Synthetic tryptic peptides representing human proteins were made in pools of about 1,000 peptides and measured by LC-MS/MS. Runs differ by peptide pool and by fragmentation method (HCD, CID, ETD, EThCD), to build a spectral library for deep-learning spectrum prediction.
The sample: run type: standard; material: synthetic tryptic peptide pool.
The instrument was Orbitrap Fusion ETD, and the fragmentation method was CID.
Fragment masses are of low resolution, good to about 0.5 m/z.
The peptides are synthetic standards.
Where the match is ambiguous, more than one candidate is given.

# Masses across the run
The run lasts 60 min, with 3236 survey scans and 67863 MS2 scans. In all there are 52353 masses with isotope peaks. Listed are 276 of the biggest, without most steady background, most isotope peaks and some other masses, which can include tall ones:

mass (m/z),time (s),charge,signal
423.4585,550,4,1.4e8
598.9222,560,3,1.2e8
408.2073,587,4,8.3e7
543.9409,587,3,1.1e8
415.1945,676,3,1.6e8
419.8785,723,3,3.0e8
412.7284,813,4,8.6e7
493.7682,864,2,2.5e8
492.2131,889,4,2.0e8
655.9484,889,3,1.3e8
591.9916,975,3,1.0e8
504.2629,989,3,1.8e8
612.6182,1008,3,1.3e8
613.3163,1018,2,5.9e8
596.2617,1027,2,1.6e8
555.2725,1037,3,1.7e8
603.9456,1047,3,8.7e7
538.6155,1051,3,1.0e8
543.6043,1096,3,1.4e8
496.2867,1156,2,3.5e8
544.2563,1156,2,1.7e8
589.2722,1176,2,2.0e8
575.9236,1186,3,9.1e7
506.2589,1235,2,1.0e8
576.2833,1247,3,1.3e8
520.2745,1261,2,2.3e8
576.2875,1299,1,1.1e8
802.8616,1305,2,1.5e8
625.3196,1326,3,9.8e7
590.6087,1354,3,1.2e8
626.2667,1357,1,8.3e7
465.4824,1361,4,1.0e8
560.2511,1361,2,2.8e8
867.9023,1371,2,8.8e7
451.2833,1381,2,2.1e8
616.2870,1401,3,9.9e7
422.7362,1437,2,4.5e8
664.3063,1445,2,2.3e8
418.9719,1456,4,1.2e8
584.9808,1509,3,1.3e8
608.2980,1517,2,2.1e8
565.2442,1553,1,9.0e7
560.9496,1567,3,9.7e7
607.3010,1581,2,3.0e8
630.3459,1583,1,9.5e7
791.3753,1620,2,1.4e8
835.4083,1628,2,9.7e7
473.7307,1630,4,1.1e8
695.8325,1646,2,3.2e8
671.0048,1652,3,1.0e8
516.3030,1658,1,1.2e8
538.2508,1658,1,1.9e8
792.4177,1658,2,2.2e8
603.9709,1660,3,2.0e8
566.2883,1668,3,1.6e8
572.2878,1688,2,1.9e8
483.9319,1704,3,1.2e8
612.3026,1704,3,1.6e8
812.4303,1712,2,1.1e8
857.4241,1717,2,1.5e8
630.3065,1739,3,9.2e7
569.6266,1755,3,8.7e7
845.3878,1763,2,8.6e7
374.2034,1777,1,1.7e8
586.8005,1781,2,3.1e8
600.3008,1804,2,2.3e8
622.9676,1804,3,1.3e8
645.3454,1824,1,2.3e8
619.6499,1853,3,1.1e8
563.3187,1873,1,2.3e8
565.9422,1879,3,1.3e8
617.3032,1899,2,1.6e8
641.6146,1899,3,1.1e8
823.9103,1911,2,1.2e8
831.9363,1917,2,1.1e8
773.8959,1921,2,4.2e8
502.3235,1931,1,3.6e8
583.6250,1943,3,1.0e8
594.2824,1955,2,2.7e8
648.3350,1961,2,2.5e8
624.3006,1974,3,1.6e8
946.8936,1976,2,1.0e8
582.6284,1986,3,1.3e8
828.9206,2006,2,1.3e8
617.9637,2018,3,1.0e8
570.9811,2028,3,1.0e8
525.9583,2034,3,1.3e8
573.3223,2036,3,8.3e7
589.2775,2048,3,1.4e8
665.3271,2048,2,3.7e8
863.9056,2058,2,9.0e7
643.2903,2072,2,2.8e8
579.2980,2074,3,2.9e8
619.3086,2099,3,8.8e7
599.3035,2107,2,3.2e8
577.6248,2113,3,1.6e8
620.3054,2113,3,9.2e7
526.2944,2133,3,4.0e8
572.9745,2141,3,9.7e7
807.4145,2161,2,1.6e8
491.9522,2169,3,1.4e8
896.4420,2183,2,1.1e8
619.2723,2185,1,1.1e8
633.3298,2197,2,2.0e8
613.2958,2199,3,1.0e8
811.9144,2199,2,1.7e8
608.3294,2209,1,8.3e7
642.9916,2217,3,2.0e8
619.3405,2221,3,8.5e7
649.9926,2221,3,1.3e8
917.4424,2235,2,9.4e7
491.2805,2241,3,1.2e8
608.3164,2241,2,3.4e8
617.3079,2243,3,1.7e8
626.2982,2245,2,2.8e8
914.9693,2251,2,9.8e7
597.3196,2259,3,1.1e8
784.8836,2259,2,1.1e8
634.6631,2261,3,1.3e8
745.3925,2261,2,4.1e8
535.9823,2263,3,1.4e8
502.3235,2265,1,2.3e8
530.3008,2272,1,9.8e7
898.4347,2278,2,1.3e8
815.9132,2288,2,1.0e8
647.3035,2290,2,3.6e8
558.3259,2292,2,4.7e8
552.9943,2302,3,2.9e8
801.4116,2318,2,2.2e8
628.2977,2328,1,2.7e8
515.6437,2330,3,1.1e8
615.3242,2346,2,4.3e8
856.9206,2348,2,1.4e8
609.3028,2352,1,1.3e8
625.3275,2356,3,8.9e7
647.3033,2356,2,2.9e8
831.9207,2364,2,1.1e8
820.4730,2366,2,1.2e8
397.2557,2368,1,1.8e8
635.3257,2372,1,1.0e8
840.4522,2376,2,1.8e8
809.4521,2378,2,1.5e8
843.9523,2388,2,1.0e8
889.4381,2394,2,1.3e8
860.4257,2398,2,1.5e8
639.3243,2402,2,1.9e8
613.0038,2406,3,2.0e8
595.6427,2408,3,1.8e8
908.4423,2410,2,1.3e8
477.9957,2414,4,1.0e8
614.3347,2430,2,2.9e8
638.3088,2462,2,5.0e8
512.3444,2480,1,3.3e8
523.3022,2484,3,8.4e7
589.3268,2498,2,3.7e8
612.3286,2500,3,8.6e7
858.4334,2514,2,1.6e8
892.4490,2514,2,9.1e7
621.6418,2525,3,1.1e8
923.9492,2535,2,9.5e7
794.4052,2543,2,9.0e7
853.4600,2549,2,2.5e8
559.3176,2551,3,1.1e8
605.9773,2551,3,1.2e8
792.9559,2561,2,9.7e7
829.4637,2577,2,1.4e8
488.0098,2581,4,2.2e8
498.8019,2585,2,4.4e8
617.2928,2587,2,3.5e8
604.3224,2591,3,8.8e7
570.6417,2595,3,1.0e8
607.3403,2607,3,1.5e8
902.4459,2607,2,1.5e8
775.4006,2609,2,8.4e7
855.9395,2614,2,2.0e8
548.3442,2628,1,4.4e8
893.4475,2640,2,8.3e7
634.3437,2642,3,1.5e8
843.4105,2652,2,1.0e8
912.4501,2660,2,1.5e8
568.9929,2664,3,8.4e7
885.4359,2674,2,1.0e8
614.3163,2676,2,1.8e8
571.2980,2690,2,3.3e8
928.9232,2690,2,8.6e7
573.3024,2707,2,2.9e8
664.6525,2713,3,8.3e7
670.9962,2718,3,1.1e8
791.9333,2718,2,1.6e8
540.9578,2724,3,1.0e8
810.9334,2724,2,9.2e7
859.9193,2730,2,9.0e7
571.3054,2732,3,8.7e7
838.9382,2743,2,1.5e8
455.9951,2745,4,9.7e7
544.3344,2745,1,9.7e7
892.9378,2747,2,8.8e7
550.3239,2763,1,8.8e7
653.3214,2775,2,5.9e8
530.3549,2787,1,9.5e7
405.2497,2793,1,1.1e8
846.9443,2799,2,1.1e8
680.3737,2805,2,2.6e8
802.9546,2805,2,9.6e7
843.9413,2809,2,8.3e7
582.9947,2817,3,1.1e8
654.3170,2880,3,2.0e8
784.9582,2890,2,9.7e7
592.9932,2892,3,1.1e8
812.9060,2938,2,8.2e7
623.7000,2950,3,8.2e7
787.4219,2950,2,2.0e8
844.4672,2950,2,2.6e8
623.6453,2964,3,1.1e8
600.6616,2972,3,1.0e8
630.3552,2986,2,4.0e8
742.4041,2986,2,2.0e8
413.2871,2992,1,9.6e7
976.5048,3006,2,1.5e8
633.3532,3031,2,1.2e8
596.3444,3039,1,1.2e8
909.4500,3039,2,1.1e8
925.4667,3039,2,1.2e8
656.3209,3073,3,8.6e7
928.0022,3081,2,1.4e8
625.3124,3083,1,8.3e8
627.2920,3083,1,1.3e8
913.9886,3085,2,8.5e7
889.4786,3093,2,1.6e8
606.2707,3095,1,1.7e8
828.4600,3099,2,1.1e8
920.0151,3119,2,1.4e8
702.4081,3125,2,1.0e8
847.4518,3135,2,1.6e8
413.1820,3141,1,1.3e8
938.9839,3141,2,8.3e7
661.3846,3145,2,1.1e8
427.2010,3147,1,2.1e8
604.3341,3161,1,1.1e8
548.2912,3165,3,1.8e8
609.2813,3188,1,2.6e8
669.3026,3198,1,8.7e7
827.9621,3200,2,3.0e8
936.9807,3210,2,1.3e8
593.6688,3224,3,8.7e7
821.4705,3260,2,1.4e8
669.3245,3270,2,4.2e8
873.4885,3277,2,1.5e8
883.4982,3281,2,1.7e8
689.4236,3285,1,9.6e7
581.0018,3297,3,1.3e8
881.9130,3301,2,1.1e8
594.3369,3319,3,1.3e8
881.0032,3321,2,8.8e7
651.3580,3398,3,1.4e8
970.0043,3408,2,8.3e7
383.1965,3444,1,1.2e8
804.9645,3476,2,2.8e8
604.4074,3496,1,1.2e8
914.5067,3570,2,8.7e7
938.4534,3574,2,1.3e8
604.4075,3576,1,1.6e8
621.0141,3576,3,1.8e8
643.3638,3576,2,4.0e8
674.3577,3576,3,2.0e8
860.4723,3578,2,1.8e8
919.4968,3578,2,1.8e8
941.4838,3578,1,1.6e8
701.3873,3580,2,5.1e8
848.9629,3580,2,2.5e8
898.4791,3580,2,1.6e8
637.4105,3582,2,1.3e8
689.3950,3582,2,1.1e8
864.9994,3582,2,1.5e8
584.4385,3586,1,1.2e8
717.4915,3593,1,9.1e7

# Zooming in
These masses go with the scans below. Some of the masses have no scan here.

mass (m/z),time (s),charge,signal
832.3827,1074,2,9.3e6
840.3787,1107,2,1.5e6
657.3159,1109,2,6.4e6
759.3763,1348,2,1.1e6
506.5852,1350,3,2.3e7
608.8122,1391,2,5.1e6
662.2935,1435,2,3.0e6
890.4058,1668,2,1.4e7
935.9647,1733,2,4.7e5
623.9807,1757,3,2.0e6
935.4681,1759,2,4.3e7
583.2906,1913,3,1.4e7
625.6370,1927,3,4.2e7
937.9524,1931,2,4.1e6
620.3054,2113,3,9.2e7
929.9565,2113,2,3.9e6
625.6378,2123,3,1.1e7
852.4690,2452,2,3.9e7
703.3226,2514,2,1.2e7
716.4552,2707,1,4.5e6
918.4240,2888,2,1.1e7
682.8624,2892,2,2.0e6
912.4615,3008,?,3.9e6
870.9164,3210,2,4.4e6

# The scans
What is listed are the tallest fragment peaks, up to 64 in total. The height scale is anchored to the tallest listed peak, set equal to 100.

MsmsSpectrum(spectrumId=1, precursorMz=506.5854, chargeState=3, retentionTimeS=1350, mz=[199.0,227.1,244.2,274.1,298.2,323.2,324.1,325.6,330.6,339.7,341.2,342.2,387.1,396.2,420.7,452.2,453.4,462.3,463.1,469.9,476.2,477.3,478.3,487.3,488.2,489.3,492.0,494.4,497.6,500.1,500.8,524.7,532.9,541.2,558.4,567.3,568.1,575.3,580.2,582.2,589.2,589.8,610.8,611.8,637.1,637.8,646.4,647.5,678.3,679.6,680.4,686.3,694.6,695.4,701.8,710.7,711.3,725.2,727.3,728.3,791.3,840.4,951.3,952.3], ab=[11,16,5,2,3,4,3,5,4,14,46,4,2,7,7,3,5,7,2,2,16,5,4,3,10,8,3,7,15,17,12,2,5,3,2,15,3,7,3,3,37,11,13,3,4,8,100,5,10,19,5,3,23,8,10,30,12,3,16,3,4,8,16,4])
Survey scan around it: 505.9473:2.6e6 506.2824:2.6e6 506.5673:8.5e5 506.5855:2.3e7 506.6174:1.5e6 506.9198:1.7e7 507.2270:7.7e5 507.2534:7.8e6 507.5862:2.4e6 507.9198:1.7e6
Proposed sequence: PEAGVSHLC(+57.02)PEPPK
Assignment confidence: 99%
Fragment assignments:
a2 199.0
b2 227.1
y2 244.2
b3 298.2
y3-H2O 323.2
b7^2+ 339.7
y3 341.2
b8^2+ 396.2
y7^2+ 420.7
y4-H2O 452.2
b9^2+ 476.2
precursor-H2O^3+ 500.8
y9^2+ 532.9
b6 541.2
y5 567.3
y5 13C 568.1
y10^2+ 582.2
b11^2+ 589.2
y11^2+ 610.8
y12^2+ 646.4
b7 678.3
b13^2+ 686.3
y13-H2O^2+ 701.8
y13^2+ 710.7
y6 727.3
y6 13C 728.3
b8 791.3
y7 840.4
b9 951.3
b9 13C 952.3

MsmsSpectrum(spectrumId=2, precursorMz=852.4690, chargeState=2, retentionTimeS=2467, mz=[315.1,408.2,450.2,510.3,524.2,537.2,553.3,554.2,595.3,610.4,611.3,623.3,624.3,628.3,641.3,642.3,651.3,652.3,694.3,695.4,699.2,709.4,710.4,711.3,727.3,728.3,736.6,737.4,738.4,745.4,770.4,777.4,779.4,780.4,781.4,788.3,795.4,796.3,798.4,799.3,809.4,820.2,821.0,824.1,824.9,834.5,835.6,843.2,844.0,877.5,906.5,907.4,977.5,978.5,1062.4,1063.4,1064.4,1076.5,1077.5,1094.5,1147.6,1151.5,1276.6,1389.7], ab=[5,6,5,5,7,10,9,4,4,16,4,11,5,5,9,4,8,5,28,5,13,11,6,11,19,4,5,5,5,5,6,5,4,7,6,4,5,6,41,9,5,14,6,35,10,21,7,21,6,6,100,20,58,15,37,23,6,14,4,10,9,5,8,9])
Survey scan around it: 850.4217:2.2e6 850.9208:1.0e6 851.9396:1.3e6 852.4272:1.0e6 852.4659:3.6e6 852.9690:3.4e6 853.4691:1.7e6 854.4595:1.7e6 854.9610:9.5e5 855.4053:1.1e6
Proposed sequence: WQIEAVAPAQGPPALR
Assignment confidence: 99%
Fragment assignments:
b2 315.1
y5 553.3
y5 13C 554.2
y6 610.4
b5 628.3
b6-H2O 709.4
b6 727.3
b6 13C 728.3
y7 738.4
a7 770.4
b7-H2O 780.4
b7 798.4
b7 13C 799.3
y8 809.4
precursor-H2O^2+ 843.2
b8-H2O 877.5
y9 906.5
y9 13C 907.4
y10 977.5
y10 13C 978.5
y11 1076.5
b10 1094.5
y12 1147.6
b11 1151.5
y13 1276.6
y14 1389.7

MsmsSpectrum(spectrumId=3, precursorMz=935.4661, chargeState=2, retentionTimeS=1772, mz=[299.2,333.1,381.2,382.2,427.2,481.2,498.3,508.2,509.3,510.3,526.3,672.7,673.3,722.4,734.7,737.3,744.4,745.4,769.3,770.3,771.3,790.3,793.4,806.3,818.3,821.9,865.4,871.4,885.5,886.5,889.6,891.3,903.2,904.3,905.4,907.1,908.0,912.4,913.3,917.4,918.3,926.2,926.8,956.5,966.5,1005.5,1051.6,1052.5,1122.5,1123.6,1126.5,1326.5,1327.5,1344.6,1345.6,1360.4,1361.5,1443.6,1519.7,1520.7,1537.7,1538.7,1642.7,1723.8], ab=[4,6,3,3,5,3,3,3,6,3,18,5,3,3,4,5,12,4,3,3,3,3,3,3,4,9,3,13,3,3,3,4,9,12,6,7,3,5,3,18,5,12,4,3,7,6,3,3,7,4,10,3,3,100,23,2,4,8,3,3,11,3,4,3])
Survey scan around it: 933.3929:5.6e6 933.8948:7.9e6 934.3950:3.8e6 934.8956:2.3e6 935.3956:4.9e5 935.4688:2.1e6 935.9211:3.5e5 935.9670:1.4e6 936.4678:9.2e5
Proposed sequence: VQAQVPNQTC(+57.02)PNTVWK
Assignment confidence: 99%
Fragment assignments:
b3 299.2
y2 333.1
b4 427.2
a5 498.3
b5-H2O 508.2
b5-NH3 509.3
b5-NH3 13C 510.3
b5 526.3
y12^2+ 722.4
b7 737.3
y6 744.4
y6 13C 745.4
y14^2+ 821.9
b8 865.4
y7 904.3
y7 13C 905.4
precursor-H2O^2+ 926.2
b9 966.5
y8 1005.5
b10 1126.5
y11-H2O 1326.5
y11-NH3 1327.5
y11 1344.6
y11 13C 1345.6
y12 1443.6
b14-H2O 1519.7
b14 1537.7
b14 13C 1538.7
y14 1642.7
b15 1723.8

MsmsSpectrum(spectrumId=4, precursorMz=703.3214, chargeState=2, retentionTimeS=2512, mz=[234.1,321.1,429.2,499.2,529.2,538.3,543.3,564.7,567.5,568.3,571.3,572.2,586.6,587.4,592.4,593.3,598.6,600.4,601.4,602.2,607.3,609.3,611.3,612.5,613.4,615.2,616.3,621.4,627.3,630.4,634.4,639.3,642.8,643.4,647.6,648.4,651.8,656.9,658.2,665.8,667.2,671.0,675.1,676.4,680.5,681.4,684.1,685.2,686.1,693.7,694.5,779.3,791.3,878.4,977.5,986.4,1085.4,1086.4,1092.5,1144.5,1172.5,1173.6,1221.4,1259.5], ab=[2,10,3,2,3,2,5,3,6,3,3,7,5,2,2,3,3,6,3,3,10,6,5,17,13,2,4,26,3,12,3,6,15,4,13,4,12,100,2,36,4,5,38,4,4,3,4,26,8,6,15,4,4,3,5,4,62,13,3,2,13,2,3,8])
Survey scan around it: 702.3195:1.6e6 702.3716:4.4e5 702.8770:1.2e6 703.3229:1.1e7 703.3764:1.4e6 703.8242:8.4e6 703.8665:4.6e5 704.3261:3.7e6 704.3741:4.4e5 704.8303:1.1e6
Proposed sequence: AIEDWSHFVSSAG
Assignment confidence: 99%
Fragment assignments:
y3 234.1
y4 321.1
b4 429.2
y11^2+ 611.3
b5 615.2
b11-H2O^2+ 621.4
b11^2+ 630.4
b12-H2O^2+ 656.9
b12^2+ 665.8
precursor-H2O^2+ 694.5
y8 791.3
y9 977.5
b8 986.4
b9 1085.4
b9 13C 1086.4
y10 1092.5
a10 1144.5
b10 1172.5
b10 13C 1173.6
y11 1221.4
b11 1259.5

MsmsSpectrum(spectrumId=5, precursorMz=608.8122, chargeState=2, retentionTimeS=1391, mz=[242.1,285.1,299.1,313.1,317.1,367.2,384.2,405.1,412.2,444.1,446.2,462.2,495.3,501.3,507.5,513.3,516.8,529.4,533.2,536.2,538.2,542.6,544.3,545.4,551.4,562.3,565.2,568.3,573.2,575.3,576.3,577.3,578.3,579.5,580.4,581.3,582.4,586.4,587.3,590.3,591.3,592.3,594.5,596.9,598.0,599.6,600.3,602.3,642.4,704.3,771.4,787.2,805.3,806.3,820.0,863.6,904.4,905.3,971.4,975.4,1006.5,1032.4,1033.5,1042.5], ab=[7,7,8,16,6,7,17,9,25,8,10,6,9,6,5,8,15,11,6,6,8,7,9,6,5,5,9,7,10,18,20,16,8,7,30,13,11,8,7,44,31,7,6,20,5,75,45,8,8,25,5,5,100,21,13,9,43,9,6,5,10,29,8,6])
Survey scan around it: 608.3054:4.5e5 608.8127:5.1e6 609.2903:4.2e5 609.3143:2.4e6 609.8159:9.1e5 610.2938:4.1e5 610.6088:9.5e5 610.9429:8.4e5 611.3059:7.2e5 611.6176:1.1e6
Proposed sequence: ALGAVTEEEAAR
Assignment confidence: 99%
Fragment assignments:
b3 242.1
a4 285.1
y3-H2O 299.1
b4 313.1
y3 317.1
a5 384.2
b5 412.2
y4 446.2
b6-H2O 495.3
b6 513.3
y10^2+ 516.8
y5 575.3
precursor-H2O^2+ 599.6
b7 642.4
y6 704.3
b8 771.4
y7 805.3
y7 13C 806.3
y8 904.4
y8 13C 905.3
b10 971.4
y9 975.4
y10 1032.4
y10 13C 1033.5
b11 1042.5

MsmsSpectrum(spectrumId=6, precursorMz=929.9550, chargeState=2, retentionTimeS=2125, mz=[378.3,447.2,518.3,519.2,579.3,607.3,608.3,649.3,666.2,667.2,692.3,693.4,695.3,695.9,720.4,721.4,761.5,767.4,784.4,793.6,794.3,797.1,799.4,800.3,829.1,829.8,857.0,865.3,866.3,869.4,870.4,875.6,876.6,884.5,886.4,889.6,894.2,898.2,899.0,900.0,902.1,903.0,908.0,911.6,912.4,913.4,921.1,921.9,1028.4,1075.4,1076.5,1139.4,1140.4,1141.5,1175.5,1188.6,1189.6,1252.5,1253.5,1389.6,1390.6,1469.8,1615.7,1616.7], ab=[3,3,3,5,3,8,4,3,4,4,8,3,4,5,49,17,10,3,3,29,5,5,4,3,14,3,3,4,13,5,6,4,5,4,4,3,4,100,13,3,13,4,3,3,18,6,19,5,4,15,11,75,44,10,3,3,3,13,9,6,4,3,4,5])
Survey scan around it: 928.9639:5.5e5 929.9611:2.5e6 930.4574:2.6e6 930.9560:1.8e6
Proposed sequence: AMAPVHLPLSC(+57.02)YQM(+15.99)PK
Assignment confidence: 98%
Fragment assignments:
y4 519.2
a6 579.3
b6 607.3
b6 13C 608.3
a7 692.3
y11^2+ 695.3
b7 720.4
b7 13C 721.4
y13^2+ 793.6
b8-H2O 799.4
b8-H2O 13C 800.3
y14^2+ 829.1
b9-H2O or y7-NH3 912.4
precursor-H2O^2+ 921.1
y9 1139.4
y9 13C 1140.4
y10 1252.5
y10 13C 1253.5
y11 1389.6
y11 13C 1390.6
b14 1615.7
b14 13C 1616.7

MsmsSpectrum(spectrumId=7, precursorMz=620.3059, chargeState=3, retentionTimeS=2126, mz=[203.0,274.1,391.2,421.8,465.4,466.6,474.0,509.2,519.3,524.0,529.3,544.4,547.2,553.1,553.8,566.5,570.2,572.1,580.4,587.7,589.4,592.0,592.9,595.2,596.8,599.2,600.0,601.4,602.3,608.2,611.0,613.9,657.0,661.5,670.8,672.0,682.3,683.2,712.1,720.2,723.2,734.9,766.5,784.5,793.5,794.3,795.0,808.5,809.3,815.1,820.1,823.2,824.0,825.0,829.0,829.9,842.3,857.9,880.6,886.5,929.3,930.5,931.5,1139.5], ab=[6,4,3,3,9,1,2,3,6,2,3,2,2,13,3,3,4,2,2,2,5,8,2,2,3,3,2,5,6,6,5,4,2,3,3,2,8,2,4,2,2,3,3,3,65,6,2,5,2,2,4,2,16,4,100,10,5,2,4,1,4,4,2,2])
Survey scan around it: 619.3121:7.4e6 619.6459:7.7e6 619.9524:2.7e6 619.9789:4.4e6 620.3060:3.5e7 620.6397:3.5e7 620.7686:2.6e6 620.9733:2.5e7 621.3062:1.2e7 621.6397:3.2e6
The same neutral mass as scan 6, at another charge and at about the same time. The peaks in common include scan 6's y4, y9, y13^2+ and y14^2+.
Proposed sequence: AMAPVHLPLSC(+57.02)YQM(+15.99)PK
Assignment confidence: 99%
Fragment assignments:
b2 203.0
b3 274.1
y3 391.2
y6^2+ 421.8
y7^2+ 465.4
b10^2+ 509.2
y4 519.3
y14^3+ 553.1
y9^2+ 570.2
b12^2+ 670.8
y5 682.3
y5 13C 683.2
b13^2+ 734.9
y13^2+ 793.5
b14^2+ 808.5
y14^2+ 829.0
y6 842.3
y7 929.3
b9 930.5
b9 13C 931.5
y9 1139.5

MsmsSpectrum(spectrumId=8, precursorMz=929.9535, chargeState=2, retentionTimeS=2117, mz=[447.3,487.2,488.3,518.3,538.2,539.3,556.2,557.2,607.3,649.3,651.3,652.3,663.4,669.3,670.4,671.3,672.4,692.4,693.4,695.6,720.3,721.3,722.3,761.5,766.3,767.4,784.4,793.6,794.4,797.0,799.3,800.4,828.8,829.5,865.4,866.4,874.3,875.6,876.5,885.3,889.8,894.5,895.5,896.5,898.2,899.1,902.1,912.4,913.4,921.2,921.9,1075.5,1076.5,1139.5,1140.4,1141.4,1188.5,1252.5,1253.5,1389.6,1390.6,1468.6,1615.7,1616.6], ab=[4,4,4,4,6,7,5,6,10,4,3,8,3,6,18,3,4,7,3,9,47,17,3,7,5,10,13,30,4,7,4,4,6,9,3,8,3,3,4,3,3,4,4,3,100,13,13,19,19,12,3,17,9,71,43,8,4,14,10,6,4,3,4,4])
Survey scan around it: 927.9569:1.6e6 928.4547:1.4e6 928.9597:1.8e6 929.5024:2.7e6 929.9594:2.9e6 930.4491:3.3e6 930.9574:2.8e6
Same precursor as scan 6 and at about the same time. Shared peaks include scan 6's b7, b14, y9, y10, y11, y11^2+, y13^2+ and y14^2+.
Proposed sequence: AMAPVHLPLSC(+57.02)YQM(+15.99)PK
Assignment confidence: 99%
Fragment assignments:
b6 607.3
a7 692.4
y11^2+ 695.6
b7 720.3
b7 13C 721.3
y13-H2O^2+ 784.4
y13^2+ 793.6
b8-H2O 799.3
y14^2+ 828.8
y15^2+ 894.5
b9-H2O or y7-NH3 912.4
precursor-H2O^2+ 921.2
y9 1139.5
y9 13C 1140.4
y10 1252.5
y10 13C 1253.5
y11 1389.6
y11 13C 1390.6
b13 1468.6
b14 1615.7
b14 13C 1616.6

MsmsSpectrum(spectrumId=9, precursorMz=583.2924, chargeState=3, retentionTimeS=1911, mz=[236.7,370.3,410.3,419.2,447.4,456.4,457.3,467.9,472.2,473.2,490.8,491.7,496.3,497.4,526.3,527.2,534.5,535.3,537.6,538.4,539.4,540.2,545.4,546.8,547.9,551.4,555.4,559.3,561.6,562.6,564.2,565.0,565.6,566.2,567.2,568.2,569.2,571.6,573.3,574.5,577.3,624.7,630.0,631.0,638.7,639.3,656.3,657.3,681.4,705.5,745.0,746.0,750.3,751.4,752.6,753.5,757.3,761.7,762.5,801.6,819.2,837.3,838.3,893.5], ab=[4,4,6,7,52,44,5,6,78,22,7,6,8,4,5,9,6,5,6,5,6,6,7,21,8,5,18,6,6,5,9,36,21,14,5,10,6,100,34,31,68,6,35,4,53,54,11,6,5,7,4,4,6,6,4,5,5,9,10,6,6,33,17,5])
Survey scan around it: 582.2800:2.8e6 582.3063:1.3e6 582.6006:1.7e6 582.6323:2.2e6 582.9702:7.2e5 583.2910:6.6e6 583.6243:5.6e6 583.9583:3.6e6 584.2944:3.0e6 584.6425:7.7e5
Proposed sequence: EDRGEYSPGTALPSLR
Assignment confidence: 90%
Fragment assignments:
y9^2+ 456.4
y4 472.2
y4 13C 473.2
b10^2+ 546.8
y5-NH3 568.2
b11-H2O^2+ 573.3
precursor-H2O^3+ 577.3
b12^2+ 638.7
y6 656.3
b6 750.3
y7 757.3
b7-H2O 819.2
b7 837.3
b7 13C 838.3

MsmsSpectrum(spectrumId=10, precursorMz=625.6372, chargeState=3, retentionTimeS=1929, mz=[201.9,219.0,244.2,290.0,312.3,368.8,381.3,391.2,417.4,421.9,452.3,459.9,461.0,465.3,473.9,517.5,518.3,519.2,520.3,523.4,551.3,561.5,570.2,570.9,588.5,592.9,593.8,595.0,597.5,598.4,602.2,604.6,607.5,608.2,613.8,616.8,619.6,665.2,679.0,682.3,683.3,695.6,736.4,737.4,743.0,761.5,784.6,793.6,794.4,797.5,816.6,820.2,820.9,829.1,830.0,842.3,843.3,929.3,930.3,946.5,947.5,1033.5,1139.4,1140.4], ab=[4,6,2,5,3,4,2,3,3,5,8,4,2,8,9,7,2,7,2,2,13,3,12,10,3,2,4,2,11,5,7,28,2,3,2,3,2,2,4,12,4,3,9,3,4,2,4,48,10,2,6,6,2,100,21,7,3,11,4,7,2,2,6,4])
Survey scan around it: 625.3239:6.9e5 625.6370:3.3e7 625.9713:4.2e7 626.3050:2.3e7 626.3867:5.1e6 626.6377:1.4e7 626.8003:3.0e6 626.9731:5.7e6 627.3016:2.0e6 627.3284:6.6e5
Compared with scan 7, the neutral mass is about 15.99 Da heavier. Recurring here: that scan's y4, y5, y6, y7, y9, y9^2+, y13^2+ and y14^2+. Shifted by that mass, divided by the ion's charge: that scan's b2 to 219.0, b3 to 290.0, b9 to 946.5, b12^2+ to 679.0, b13^2+ to 743.0.
Proposed sequence: AM(+15.99)APVHLPLSC(+57.02)YQM(+15.99)PK
Assignment confidence: 99%
Fragment assignments:
b2 219.0
b3 290.0
b6^2+ 312.3
b7^2+ 368.8
y3 391.2
b8^2+ 417.4
b9^2+ 473.9
y4 519.2
y4 13C 520.3
y9^2+ 570.2
b11^2+ 597.5
b12^2+ 679.0
y5 682.3
y5 13C 683.3
b7 736.4
b7 13C 737.4
b13^2+ 743.0
y13^2+ 793.6
y14^2+ 829.1
y6 842.3
y6 13C 843.3
y7 929.3
y7 13C 930.3
b9 946.5
b9 13C 947.5
b10 1033.5
y9 1139.4
y9 13C 1140.4

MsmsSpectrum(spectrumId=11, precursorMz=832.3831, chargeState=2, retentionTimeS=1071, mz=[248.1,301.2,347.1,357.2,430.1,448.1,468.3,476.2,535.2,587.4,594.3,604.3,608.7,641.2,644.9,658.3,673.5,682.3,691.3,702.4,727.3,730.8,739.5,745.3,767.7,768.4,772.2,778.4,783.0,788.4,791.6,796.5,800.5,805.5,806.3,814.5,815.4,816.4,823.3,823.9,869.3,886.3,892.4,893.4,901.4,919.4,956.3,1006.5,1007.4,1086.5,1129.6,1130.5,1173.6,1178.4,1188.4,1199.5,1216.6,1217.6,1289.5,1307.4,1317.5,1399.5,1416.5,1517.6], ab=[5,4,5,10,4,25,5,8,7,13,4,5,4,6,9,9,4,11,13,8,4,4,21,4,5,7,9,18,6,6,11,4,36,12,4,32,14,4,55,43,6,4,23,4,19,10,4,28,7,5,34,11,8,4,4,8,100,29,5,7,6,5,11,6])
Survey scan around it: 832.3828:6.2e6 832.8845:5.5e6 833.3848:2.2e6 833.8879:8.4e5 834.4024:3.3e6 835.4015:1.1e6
Proposed sequence: DSNMPLNNSSQEVTK
Assignment confidence: 99%
Fragment assignments:
y2 248.1
y3 347.1
b4-H2O 430.1
b4 448.1
y4 476.2
y5-NH3 587.4
y5 604.3
b6-NH3 641.2
b6 658.3
y6-H2O 673.5
y6 691.3
b7 772.2
y7 778.4
precursor-H2O^2+ 823.3
b8-NH3 869.3
b8 886.3
y8 892.4
y8 13C 893.4
b9-NH3 956.3
y9 1006.5
y9 13C 1007.4
b11 1188.4
y11-NH3 1199.5
y11 1216.6
y11 13C 1217.6
a12 1289.5
b12 1317.5
b13-NH3 1399.5
b13 1416.5
b14 1517.6

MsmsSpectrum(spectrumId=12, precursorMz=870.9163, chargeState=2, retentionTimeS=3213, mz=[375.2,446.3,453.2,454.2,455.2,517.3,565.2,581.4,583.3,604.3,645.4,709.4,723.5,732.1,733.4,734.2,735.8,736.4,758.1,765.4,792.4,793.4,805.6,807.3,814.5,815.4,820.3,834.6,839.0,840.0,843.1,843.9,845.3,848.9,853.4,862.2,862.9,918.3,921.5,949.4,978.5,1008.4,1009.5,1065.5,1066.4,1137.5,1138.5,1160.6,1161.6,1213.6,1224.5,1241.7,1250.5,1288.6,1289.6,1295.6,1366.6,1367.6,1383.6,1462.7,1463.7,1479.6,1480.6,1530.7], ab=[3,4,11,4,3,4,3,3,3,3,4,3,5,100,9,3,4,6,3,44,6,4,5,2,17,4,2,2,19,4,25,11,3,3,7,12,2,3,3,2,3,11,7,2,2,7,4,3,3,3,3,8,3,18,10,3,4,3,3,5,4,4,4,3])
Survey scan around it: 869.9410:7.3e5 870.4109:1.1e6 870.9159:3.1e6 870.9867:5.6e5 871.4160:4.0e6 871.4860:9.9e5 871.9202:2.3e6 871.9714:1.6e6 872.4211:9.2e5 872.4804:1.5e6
Proposed sequence: MFPDLESEFQAAISR
Assignment confidence: 99%
Fragment assignments:
y3 375.2
y4 446.3
y5 517.3
b5 604.3
y6 645.4
y13^2+ 732.1
b6 733.4
b6 13C 734.2
y7 792.4
y14^2+ 805.6
b7 820.3
precursor-H2O^2+ 862.2
y8 921.5
b8 949.4
y9 1008.4
y9 13C 1009.5
y10 1137.5
y10 13C 1138.5
b10 1224.5
y11 1250.5
b11 1295.6
b12 1366.6
b12 13C 1367.6
b13 1479.6
b13 13C 1480.6

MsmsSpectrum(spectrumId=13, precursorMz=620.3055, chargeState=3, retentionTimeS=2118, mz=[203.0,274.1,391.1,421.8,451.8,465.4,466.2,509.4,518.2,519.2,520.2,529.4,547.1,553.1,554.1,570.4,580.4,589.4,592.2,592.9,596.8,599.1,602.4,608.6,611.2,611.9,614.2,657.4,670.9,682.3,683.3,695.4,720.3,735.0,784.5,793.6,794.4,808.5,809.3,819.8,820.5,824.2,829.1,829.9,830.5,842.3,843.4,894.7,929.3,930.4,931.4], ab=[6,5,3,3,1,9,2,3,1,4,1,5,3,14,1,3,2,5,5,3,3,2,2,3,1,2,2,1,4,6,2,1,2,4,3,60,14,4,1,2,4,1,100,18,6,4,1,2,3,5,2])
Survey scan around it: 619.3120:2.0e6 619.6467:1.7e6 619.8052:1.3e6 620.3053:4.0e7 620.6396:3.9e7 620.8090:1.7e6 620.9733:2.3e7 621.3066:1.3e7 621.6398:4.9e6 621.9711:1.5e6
Same neutral mass as scan 6, in a different charge state and at about the same time. The peaks in common include scan 6's b7, y4, y13^2+ and y14^2+.
Proposed sequence: AMAPVHLPLSC(+57.02)YQM(+15.99)PK
Assignment confidence: 99%
Fragment assignments:
b2 203.0
b3 274.1
y3 391.1
y6^2+ 421.8
y7^2+ 465.4
b10^2+ 509.4
y4 519.2
y4 13C 520.2
y14^3+ 553.1
y9^2+ 570.4
b11^2+ 589.4
b12^2+ 670.9
y5 682.3
y5 13C 683.3
b7 720.3
b13^2+ 735.0
y13^2+ 793.6
b14^2+ 808.5
y14^2+ 829.1
y6 842.3
y6 13C 843.4
y7 929.3
b9 930.4
b9 13C 931.4

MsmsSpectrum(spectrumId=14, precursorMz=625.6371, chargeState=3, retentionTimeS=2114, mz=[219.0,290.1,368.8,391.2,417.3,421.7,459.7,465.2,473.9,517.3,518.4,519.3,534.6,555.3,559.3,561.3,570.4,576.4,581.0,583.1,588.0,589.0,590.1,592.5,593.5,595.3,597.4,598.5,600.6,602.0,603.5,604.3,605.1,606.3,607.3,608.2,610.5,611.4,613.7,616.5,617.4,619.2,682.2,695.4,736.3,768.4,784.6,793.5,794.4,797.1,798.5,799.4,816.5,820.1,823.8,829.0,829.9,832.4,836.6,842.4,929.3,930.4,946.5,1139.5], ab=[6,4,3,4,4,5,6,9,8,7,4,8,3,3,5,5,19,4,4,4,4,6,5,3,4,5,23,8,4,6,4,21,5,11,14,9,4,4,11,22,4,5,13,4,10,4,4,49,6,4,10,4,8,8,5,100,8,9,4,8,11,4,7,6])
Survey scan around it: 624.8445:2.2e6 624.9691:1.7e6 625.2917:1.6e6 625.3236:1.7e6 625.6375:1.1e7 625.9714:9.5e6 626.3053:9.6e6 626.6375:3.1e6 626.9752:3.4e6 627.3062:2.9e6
The same precursor as scan 10, but 3 min later. Shared peaks include that scan's y4, y5, y6, y7, y9, y9^2+, y13^2+ and y14^2+.
Proposed sequence: AM(+15.99)APVHLPLSC(+57.02)YQM(+15.99)PK
Assignment confidence: 99%
Fragment assignments:
b2 219.0
b3 290.1
y3 391.2
b8^2+ 417.3
y6^2+ 421.7
b9^2+ 473.9
b10^2+ 517.3
y4 519.3
y9^2+ 570.4
b11^2+ 597.4
b6-NH3 606.3
y5 682.2
y11^2+ 695.4
b7 736.3
y13^2+ 793.5
b14^2+ 816.5
y14-H2O^2+ 820.1
y14^2+ 829.0
y6 842.4
y7 929.3
y7 13C 930.4
b9 946.5
y9 1139.5

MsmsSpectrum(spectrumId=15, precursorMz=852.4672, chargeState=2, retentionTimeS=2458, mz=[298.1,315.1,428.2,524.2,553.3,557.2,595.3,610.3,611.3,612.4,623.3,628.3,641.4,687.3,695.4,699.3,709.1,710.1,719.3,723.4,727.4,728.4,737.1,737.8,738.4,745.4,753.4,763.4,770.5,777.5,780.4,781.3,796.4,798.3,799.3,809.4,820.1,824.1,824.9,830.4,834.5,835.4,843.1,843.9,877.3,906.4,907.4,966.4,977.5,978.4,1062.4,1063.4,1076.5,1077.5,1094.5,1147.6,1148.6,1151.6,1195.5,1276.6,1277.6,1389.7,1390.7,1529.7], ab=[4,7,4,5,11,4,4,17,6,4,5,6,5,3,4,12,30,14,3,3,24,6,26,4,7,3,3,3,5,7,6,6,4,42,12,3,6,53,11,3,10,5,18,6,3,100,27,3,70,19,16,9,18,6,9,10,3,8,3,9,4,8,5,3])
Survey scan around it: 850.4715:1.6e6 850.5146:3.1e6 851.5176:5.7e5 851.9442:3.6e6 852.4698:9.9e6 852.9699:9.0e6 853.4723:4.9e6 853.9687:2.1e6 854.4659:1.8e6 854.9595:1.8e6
Same precursor as scan 2 and at about the same time. The peaks in common include scan 2's y7, y8, y9, y10, y11, y12, y13 and y14.
Proposed sequence: WQIEAVAPAQGPPALR
Assignment confidence: 99%
Fragment assignments:
b2-NH3 298.1
b2 315.1
b3 428.2
y5 553.3
b4 557.2
y6 610.3
b5 628.3
y14^2+ 695.4
a6 699.3
b6 727.4
b6 13C 728.4
y7 738.4
a7 770.5
b7-H2O 780.4
b7-NH3 781.3
b7 798.3
b7 13C 799.3
y8 809.4
b8-H2O 877.3
y9 906.4
y9 13C 907.4
b9 966.4
y10 977.5
y10 13C 978.4
y11 1076.5
b10 1094.5
y12 1147.6
y12 13C 1148.6
b11 1151.6
y13 1276.6
y13 13C 1277.6
y14 1389.7
y14 13C 1390.7
b15 1529.7

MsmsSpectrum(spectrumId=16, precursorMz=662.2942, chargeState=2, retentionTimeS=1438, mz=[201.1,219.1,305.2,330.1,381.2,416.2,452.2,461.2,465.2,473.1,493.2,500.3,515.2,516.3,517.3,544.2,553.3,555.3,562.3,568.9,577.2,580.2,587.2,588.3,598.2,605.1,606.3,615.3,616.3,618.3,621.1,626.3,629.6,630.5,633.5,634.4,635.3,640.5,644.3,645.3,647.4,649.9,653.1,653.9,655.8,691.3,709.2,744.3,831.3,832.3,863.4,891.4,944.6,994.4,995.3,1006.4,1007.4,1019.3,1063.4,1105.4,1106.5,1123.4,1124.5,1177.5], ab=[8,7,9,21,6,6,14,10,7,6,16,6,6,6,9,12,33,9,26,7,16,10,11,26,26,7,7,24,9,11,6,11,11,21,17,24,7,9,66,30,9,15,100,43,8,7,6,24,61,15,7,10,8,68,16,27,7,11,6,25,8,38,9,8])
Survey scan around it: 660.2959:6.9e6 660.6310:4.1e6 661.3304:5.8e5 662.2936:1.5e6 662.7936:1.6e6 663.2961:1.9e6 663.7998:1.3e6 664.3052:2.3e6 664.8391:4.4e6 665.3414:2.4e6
Proposed sequence: SLEYSEYM(+15.99)TGK
Assignment confidence: 99%
Fragment assignments:
b2 201.1
y3 305.2
b3 330.1
y7^2+ 416.2
y4 452.2
a4 465.2
b4 493.2
y9-H2O^2+ 553.3
y9^2+ or b5-H2O 562.3
b5 580.2
y5-NH3 598.2
y5 615.3
y5 13C 616.3
precursor-H2O^2+ 653.1
b6-H2O 691.3
b6 709.2
y6 744.3
y7 831.3
y7 13C 832.3
y8 994.4
y8 13C 995.3
b8 1019.3
y9-H2O 1105.4
y9-H2O 13C 1106.5
y9 1123.4
y9 13C 1124.5
b10 1177.5

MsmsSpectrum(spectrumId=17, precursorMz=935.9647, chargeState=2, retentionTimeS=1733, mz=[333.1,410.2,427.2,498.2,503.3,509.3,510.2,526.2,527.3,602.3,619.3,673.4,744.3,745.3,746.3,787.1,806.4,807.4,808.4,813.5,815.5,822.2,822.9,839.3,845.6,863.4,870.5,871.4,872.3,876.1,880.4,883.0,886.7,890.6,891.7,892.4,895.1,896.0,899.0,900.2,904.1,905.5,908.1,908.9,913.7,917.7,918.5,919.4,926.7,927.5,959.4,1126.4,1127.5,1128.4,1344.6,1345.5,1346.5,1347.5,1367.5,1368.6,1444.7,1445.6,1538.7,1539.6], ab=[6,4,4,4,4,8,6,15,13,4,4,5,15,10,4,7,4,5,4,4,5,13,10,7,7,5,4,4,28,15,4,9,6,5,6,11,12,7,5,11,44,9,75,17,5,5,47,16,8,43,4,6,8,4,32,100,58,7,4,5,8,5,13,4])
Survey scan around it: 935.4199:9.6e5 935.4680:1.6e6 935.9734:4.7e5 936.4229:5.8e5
Compared with scan 3, the neutral mass is about 1.00 Da heavier. Shared peaks include that scan's b4, b5, y2, y6 and y14^2+.
Proposed sequence: VQAQVPN(+0.98)QTC(+57.02)PNTVWK
Assignment confidence: 65%
Other contenders: VQAQVPNQ(+0.98)TC(+57.02)PNTVWK - 15%; VQAQVPNQTC(+57.02)PN(+0.98)TVWK - 5%
Too few site-determining ions to place the modification firmly.
Fragment assignments for the first candidate:
y2 333.1
b4-NH3 410.2
b4 427.2
a5 498.2
y8^2+ 503.3
b5-NH3 509.3
b5 526.2
y11^2+ 673.4
y6 744.3
y6 13C 745.3
y14^2+ 822.2
precursor-H2O^2+ 926.7
b10 1127.5
b10 13C 1128.4
y11 1345.5
y11 13C 1346.5
y12 1444.7
y12 13C 1445.6
b14 1538.7
b14 13C 1539.6

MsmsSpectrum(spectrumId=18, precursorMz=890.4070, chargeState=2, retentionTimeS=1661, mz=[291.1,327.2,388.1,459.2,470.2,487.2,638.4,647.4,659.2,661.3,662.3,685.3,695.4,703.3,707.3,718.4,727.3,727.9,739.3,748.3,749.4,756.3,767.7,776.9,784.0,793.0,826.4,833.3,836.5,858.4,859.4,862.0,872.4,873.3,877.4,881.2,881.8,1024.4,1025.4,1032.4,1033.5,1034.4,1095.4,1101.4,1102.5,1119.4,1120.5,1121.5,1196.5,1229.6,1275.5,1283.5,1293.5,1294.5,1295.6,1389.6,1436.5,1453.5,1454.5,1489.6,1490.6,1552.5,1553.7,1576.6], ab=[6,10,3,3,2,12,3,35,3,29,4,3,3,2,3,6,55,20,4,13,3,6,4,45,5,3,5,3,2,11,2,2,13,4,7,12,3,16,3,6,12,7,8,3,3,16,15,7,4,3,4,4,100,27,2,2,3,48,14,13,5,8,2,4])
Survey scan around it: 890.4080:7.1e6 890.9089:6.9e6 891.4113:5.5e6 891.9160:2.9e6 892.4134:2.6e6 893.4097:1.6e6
Proposed sequence: NIVC(+57.02)PTAM(+15.99)ESPC(+57.02)ISGK
Assignment confidence: 99%
Fragment assignments:
y3 291.1
b3 327.2
a4 459.2
b4-NH3 470.2
b4 487.2
y12^2+ 647.4
y6 661.3
y6 13C 662.3
b6 685.3
y13^2+ 727.3
b7-NH3 739.3
y7 748.3
y7 13C 749.4
b7 756.3
y14^2+ 776.9
y15^2+ 833.3
y8 877.4
precursor-H2O^2+ 881.2
y9 1024.4
y9 13C 1025.4
b9 1032.4
y10 1095.4
b10-H2O 1101.4
b10-NH3 1102.5
b10 1119.4
y11 1196.5
y12-H2O 1275.5
y12 1293.5
y12 13C 1294.5
y13-NH3 1436.5
y13 1453.5
y13 13C 1454.5
b13 1489.6
b13 13C 1490.6
y14 1552.5
y14 13C 1553.7
b14 1576.6

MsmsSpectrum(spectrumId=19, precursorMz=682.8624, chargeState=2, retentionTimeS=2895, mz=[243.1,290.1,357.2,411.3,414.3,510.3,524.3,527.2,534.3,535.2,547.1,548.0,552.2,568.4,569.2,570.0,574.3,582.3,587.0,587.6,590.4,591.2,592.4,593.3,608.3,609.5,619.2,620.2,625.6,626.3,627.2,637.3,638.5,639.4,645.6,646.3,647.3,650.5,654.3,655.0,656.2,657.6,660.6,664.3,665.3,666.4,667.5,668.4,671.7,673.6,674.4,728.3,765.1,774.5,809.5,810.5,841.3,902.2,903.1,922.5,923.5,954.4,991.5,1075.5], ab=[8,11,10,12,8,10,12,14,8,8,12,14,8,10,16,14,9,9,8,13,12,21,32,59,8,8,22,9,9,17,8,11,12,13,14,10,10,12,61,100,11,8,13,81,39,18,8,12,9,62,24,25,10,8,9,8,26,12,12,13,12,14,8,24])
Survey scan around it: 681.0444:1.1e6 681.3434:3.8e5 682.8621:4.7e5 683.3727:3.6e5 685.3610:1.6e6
Proposed sequence: SPLLILHGEDDR
Assignment confidence: 99%
Fragment assignments:
y2 290.1
b4 411.3
b5 524.3
y9^2+ or y4 534.3
y5 591.2
y11^2+ 639.4
precursor-H2O^2+ 673.6
y6 728.3
b7 774.5
y7 841.3
y8 954.4
b10 1075.5

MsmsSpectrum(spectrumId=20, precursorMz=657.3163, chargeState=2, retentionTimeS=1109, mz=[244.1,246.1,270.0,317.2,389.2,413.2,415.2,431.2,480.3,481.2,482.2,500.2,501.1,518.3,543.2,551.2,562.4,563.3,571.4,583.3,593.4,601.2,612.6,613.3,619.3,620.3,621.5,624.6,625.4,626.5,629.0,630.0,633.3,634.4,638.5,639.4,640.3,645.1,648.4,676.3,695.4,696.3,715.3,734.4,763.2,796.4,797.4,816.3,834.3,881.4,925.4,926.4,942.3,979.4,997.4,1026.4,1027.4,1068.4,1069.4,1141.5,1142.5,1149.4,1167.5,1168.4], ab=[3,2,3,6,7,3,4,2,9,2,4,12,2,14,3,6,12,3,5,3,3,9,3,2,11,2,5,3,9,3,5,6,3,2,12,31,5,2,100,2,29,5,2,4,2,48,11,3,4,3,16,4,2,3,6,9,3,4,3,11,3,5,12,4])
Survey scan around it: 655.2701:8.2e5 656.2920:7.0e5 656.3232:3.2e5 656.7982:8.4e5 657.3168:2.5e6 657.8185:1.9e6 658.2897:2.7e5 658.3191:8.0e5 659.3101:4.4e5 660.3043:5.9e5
Proposed sequence: ATDTETGSAYAVK
Assignment confidence: 99%
Fragment assignments:
y2 246.1
b3-H2O 270.0
y3 317.2
b4 389.2
y4 480.3
y4 13C 481.2
b5-H2O 500.2
b5 518.3
y5 551.2
y11-H2O^2+ 562.4
y11^2+ 571.4
b6-H2O 601.2
b6 619.3
y6 638.5
precursor-H2O^2+ 648.4
b7 676.3
y7 695.4
y7 13C 696.3
b8 763.2
y8 796.4
y8 13C 797.4
b9-H2O 816.3
b9 834.3
y9 925.4
y9 13C 926.4
b10-H2O 979.4
b10 997.4
y10 1026.4
y10 13C 1027.4
b11 1068.4
b11 13C 1069.4
y11 1141.5
y11 13C 1142.5
b12-H2O 1149.4
b12 1167.5
b12 13C 1168.4

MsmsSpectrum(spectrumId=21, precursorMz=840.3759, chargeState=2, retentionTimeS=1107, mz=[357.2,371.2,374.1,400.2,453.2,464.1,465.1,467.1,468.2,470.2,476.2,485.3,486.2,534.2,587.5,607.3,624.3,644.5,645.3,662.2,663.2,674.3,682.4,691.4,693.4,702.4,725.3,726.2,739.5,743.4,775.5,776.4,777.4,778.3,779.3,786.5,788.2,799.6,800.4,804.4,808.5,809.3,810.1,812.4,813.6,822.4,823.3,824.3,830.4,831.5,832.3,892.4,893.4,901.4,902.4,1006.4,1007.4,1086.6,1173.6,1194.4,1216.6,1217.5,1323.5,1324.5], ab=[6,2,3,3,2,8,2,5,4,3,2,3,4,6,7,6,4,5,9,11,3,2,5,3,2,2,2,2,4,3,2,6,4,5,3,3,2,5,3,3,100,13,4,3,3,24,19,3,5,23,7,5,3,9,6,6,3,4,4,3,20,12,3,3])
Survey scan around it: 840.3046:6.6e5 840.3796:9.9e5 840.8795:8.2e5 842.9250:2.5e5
Against scan 11, the neutral mass is about 15.99 Da heavier. Shared peaks include that scan's y4, y6, y7, y8, y9 and y11. Shifted by that mass: scan 11's b4 to 464.1, b6 to 674.3, b8 to 902.4.
Proposed sequence: DSNM(+15.99)PLNNSSQEVTK
Assignment confidence: 90%
Fragment assignments:
b4 464.1
b4 13C 465.1
y4 476.2
b6 674.3
y6 691.4
y7 778.3
y7 13C 779.3
precursor-H2O^2+ 831.5
y8 892.4
y8 13C 893.4
b8 902.4
y9 1006.4
y9 13C 1007.4
y11 1216.6
y11 13C 1217.5

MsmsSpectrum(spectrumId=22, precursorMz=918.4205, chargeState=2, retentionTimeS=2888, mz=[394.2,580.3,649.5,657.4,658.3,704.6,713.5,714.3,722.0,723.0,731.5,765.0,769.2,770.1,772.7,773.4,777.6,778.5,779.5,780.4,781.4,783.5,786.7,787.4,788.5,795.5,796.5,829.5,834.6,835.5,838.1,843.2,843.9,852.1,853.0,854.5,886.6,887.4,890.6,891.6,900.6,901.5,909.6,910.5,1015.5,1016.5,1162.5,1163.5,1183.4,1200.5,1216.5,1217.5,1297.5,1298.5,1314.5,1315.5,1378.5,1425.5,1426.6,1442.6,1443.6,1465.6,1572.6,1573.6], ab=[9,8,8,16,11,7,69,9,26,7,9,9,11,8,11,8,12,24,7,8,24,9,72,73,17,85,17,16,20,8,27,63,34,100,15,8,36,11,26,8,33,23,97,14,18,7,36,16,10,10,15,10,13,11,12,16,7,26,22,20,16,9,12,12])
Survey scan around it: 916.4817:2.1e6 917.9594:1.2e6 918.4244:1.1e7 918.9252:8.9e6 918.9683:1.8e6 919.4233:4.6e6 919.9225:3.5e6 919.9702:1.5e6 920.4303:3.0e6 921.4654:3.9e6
Proposed sequence: QELSSEFEHLNQFLD
Assignment confidence: 90%
Fragment assignments:
y3 394.2
b6-NH3 657.4
b12^2+ 722.0
b13^2+ 795.5
b14^2+ 852.1
y14^2+ 854.5
y7 886.6
y7 13C 887.4
precursor-H2O^2+ 909.6
y8 1015.5
y8 13C 1016.5
y9 1162.5
y9 13C 1163.5
b10-NH3 1183.4
b10 1200.5
b11-NH3 1297.5
b11-NH3 13C 1298.5
b11 1314.5
y11 1378.5
b12-NH3 1425.5
b12-NH3 13C 1426.6
b12 1442.6
b12 13C 1443.6
y12 1465.6
b13-NH3 1572.6
b13-NH3 13C 1573.6

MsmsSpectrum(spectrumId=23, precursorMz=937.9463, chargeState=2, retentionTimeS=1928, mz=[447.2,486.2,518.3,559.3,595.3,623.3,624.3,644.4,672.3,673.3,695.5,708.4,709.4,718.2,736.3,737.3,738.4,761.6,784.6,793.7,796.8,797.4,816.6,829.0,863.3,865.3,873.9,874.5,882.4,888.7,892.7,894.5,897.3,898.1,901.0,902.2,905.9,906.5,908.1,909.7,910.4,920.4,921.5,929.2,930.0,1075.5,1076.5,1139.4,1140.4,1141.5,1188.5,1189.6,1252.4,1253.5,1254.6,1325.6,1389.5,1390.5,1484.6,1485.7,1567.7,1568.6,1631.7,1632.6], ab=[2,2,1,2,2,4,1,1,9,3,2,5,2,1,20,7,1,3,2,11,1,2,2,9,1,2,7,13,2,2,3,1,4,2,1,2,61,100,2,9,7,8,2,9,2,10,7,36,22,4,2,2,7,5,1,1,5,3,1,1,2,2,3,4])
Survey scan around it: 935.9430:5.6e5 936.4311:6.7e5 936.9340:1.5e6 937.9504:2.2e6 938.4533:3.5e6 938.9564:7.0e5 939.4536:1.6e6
The same neutral mass as scan 14, in a different charge state, but 3 min earlier. The peaks in common include that scan's b7, y9, y11^2+, y13^2+ and y14^2+.
Proposed sequence: AM(+15.99)APVHLPLSC(+57.02)YQM(+15.99)PK
Assignment confidence: 90%
Fragment assignments:
b6 623.3
b6 13C 624.3
y11^2+ 695.5
a7 708.4
b7 736.3
b7 13C 737.3
y13^2+ 793.7
y14^2+ 829.0
y9 1139.4
y9 13C 1140.4
y10 1252.4
y10 13C 1253.5
y11 1389.5
y11 13C 1390.5
b13 1484.6
b13 13C 1485.7
b14 1631.7

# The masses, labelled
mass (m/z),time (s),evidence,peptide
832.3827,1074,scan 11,DSNMPLNNSSQEVTK
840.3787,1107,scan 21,DSNM(+15.99)PLNNSSQEVTK
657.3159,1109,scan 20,ATDTETGSAYAVK
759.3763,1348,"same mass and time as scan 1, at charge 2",PEAGVSHLC(+57.02)PEPPK
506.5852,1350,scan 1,PEAGVSHLC(+57.02)PEPPK
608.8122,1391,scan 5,ALGAVTEEEAAR
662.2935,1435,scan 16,SLEYSEYM(+15.99)TGK
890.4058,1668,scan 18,NIVC(+57.02)PTAM(+15.99)ESPC(+57.02)ISGK
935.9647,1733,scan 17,VQAQVPN(+0.98)QTC(+57.02)PNTVWK (site uncertain)
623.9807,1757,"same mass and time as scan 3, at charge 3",VQAQVPNQTC(+57.02)PNTVWK
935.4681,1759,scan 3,VQAQVPNQTC(+57.02)PNTVWK
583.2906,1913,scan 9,EDRGEYSPGTALPSLR
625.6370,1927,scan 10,AM(+15.99)APVHLPLSC(+57.02)YQM(+15.99)PK
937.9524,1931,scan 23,AM(+15.99)APVHLPLSC(+57.02)YQM(+15.99)PK
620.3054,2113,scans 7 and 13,AMAPVHLPLSC(+57.02)YQM(+15.99)PK
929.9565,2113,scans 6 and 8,AMAPVHLPLSC(+57.02)YQM(+15.99)PK
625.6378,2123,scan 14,AM(+15.99)APVHLPLSC(+57.02)YQM(+15.99)PK
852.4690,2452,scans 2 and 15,WQIEAVAPAQGPPALR
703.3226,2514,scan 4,AIEDWSHFVSSAG
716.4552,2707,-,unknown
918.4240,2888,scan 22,QELSSEFEHLNQFLD
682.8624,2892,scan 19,SPLLILHGEDDR
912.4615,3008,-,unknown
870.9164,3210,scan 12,MFPDLESEFQAAISR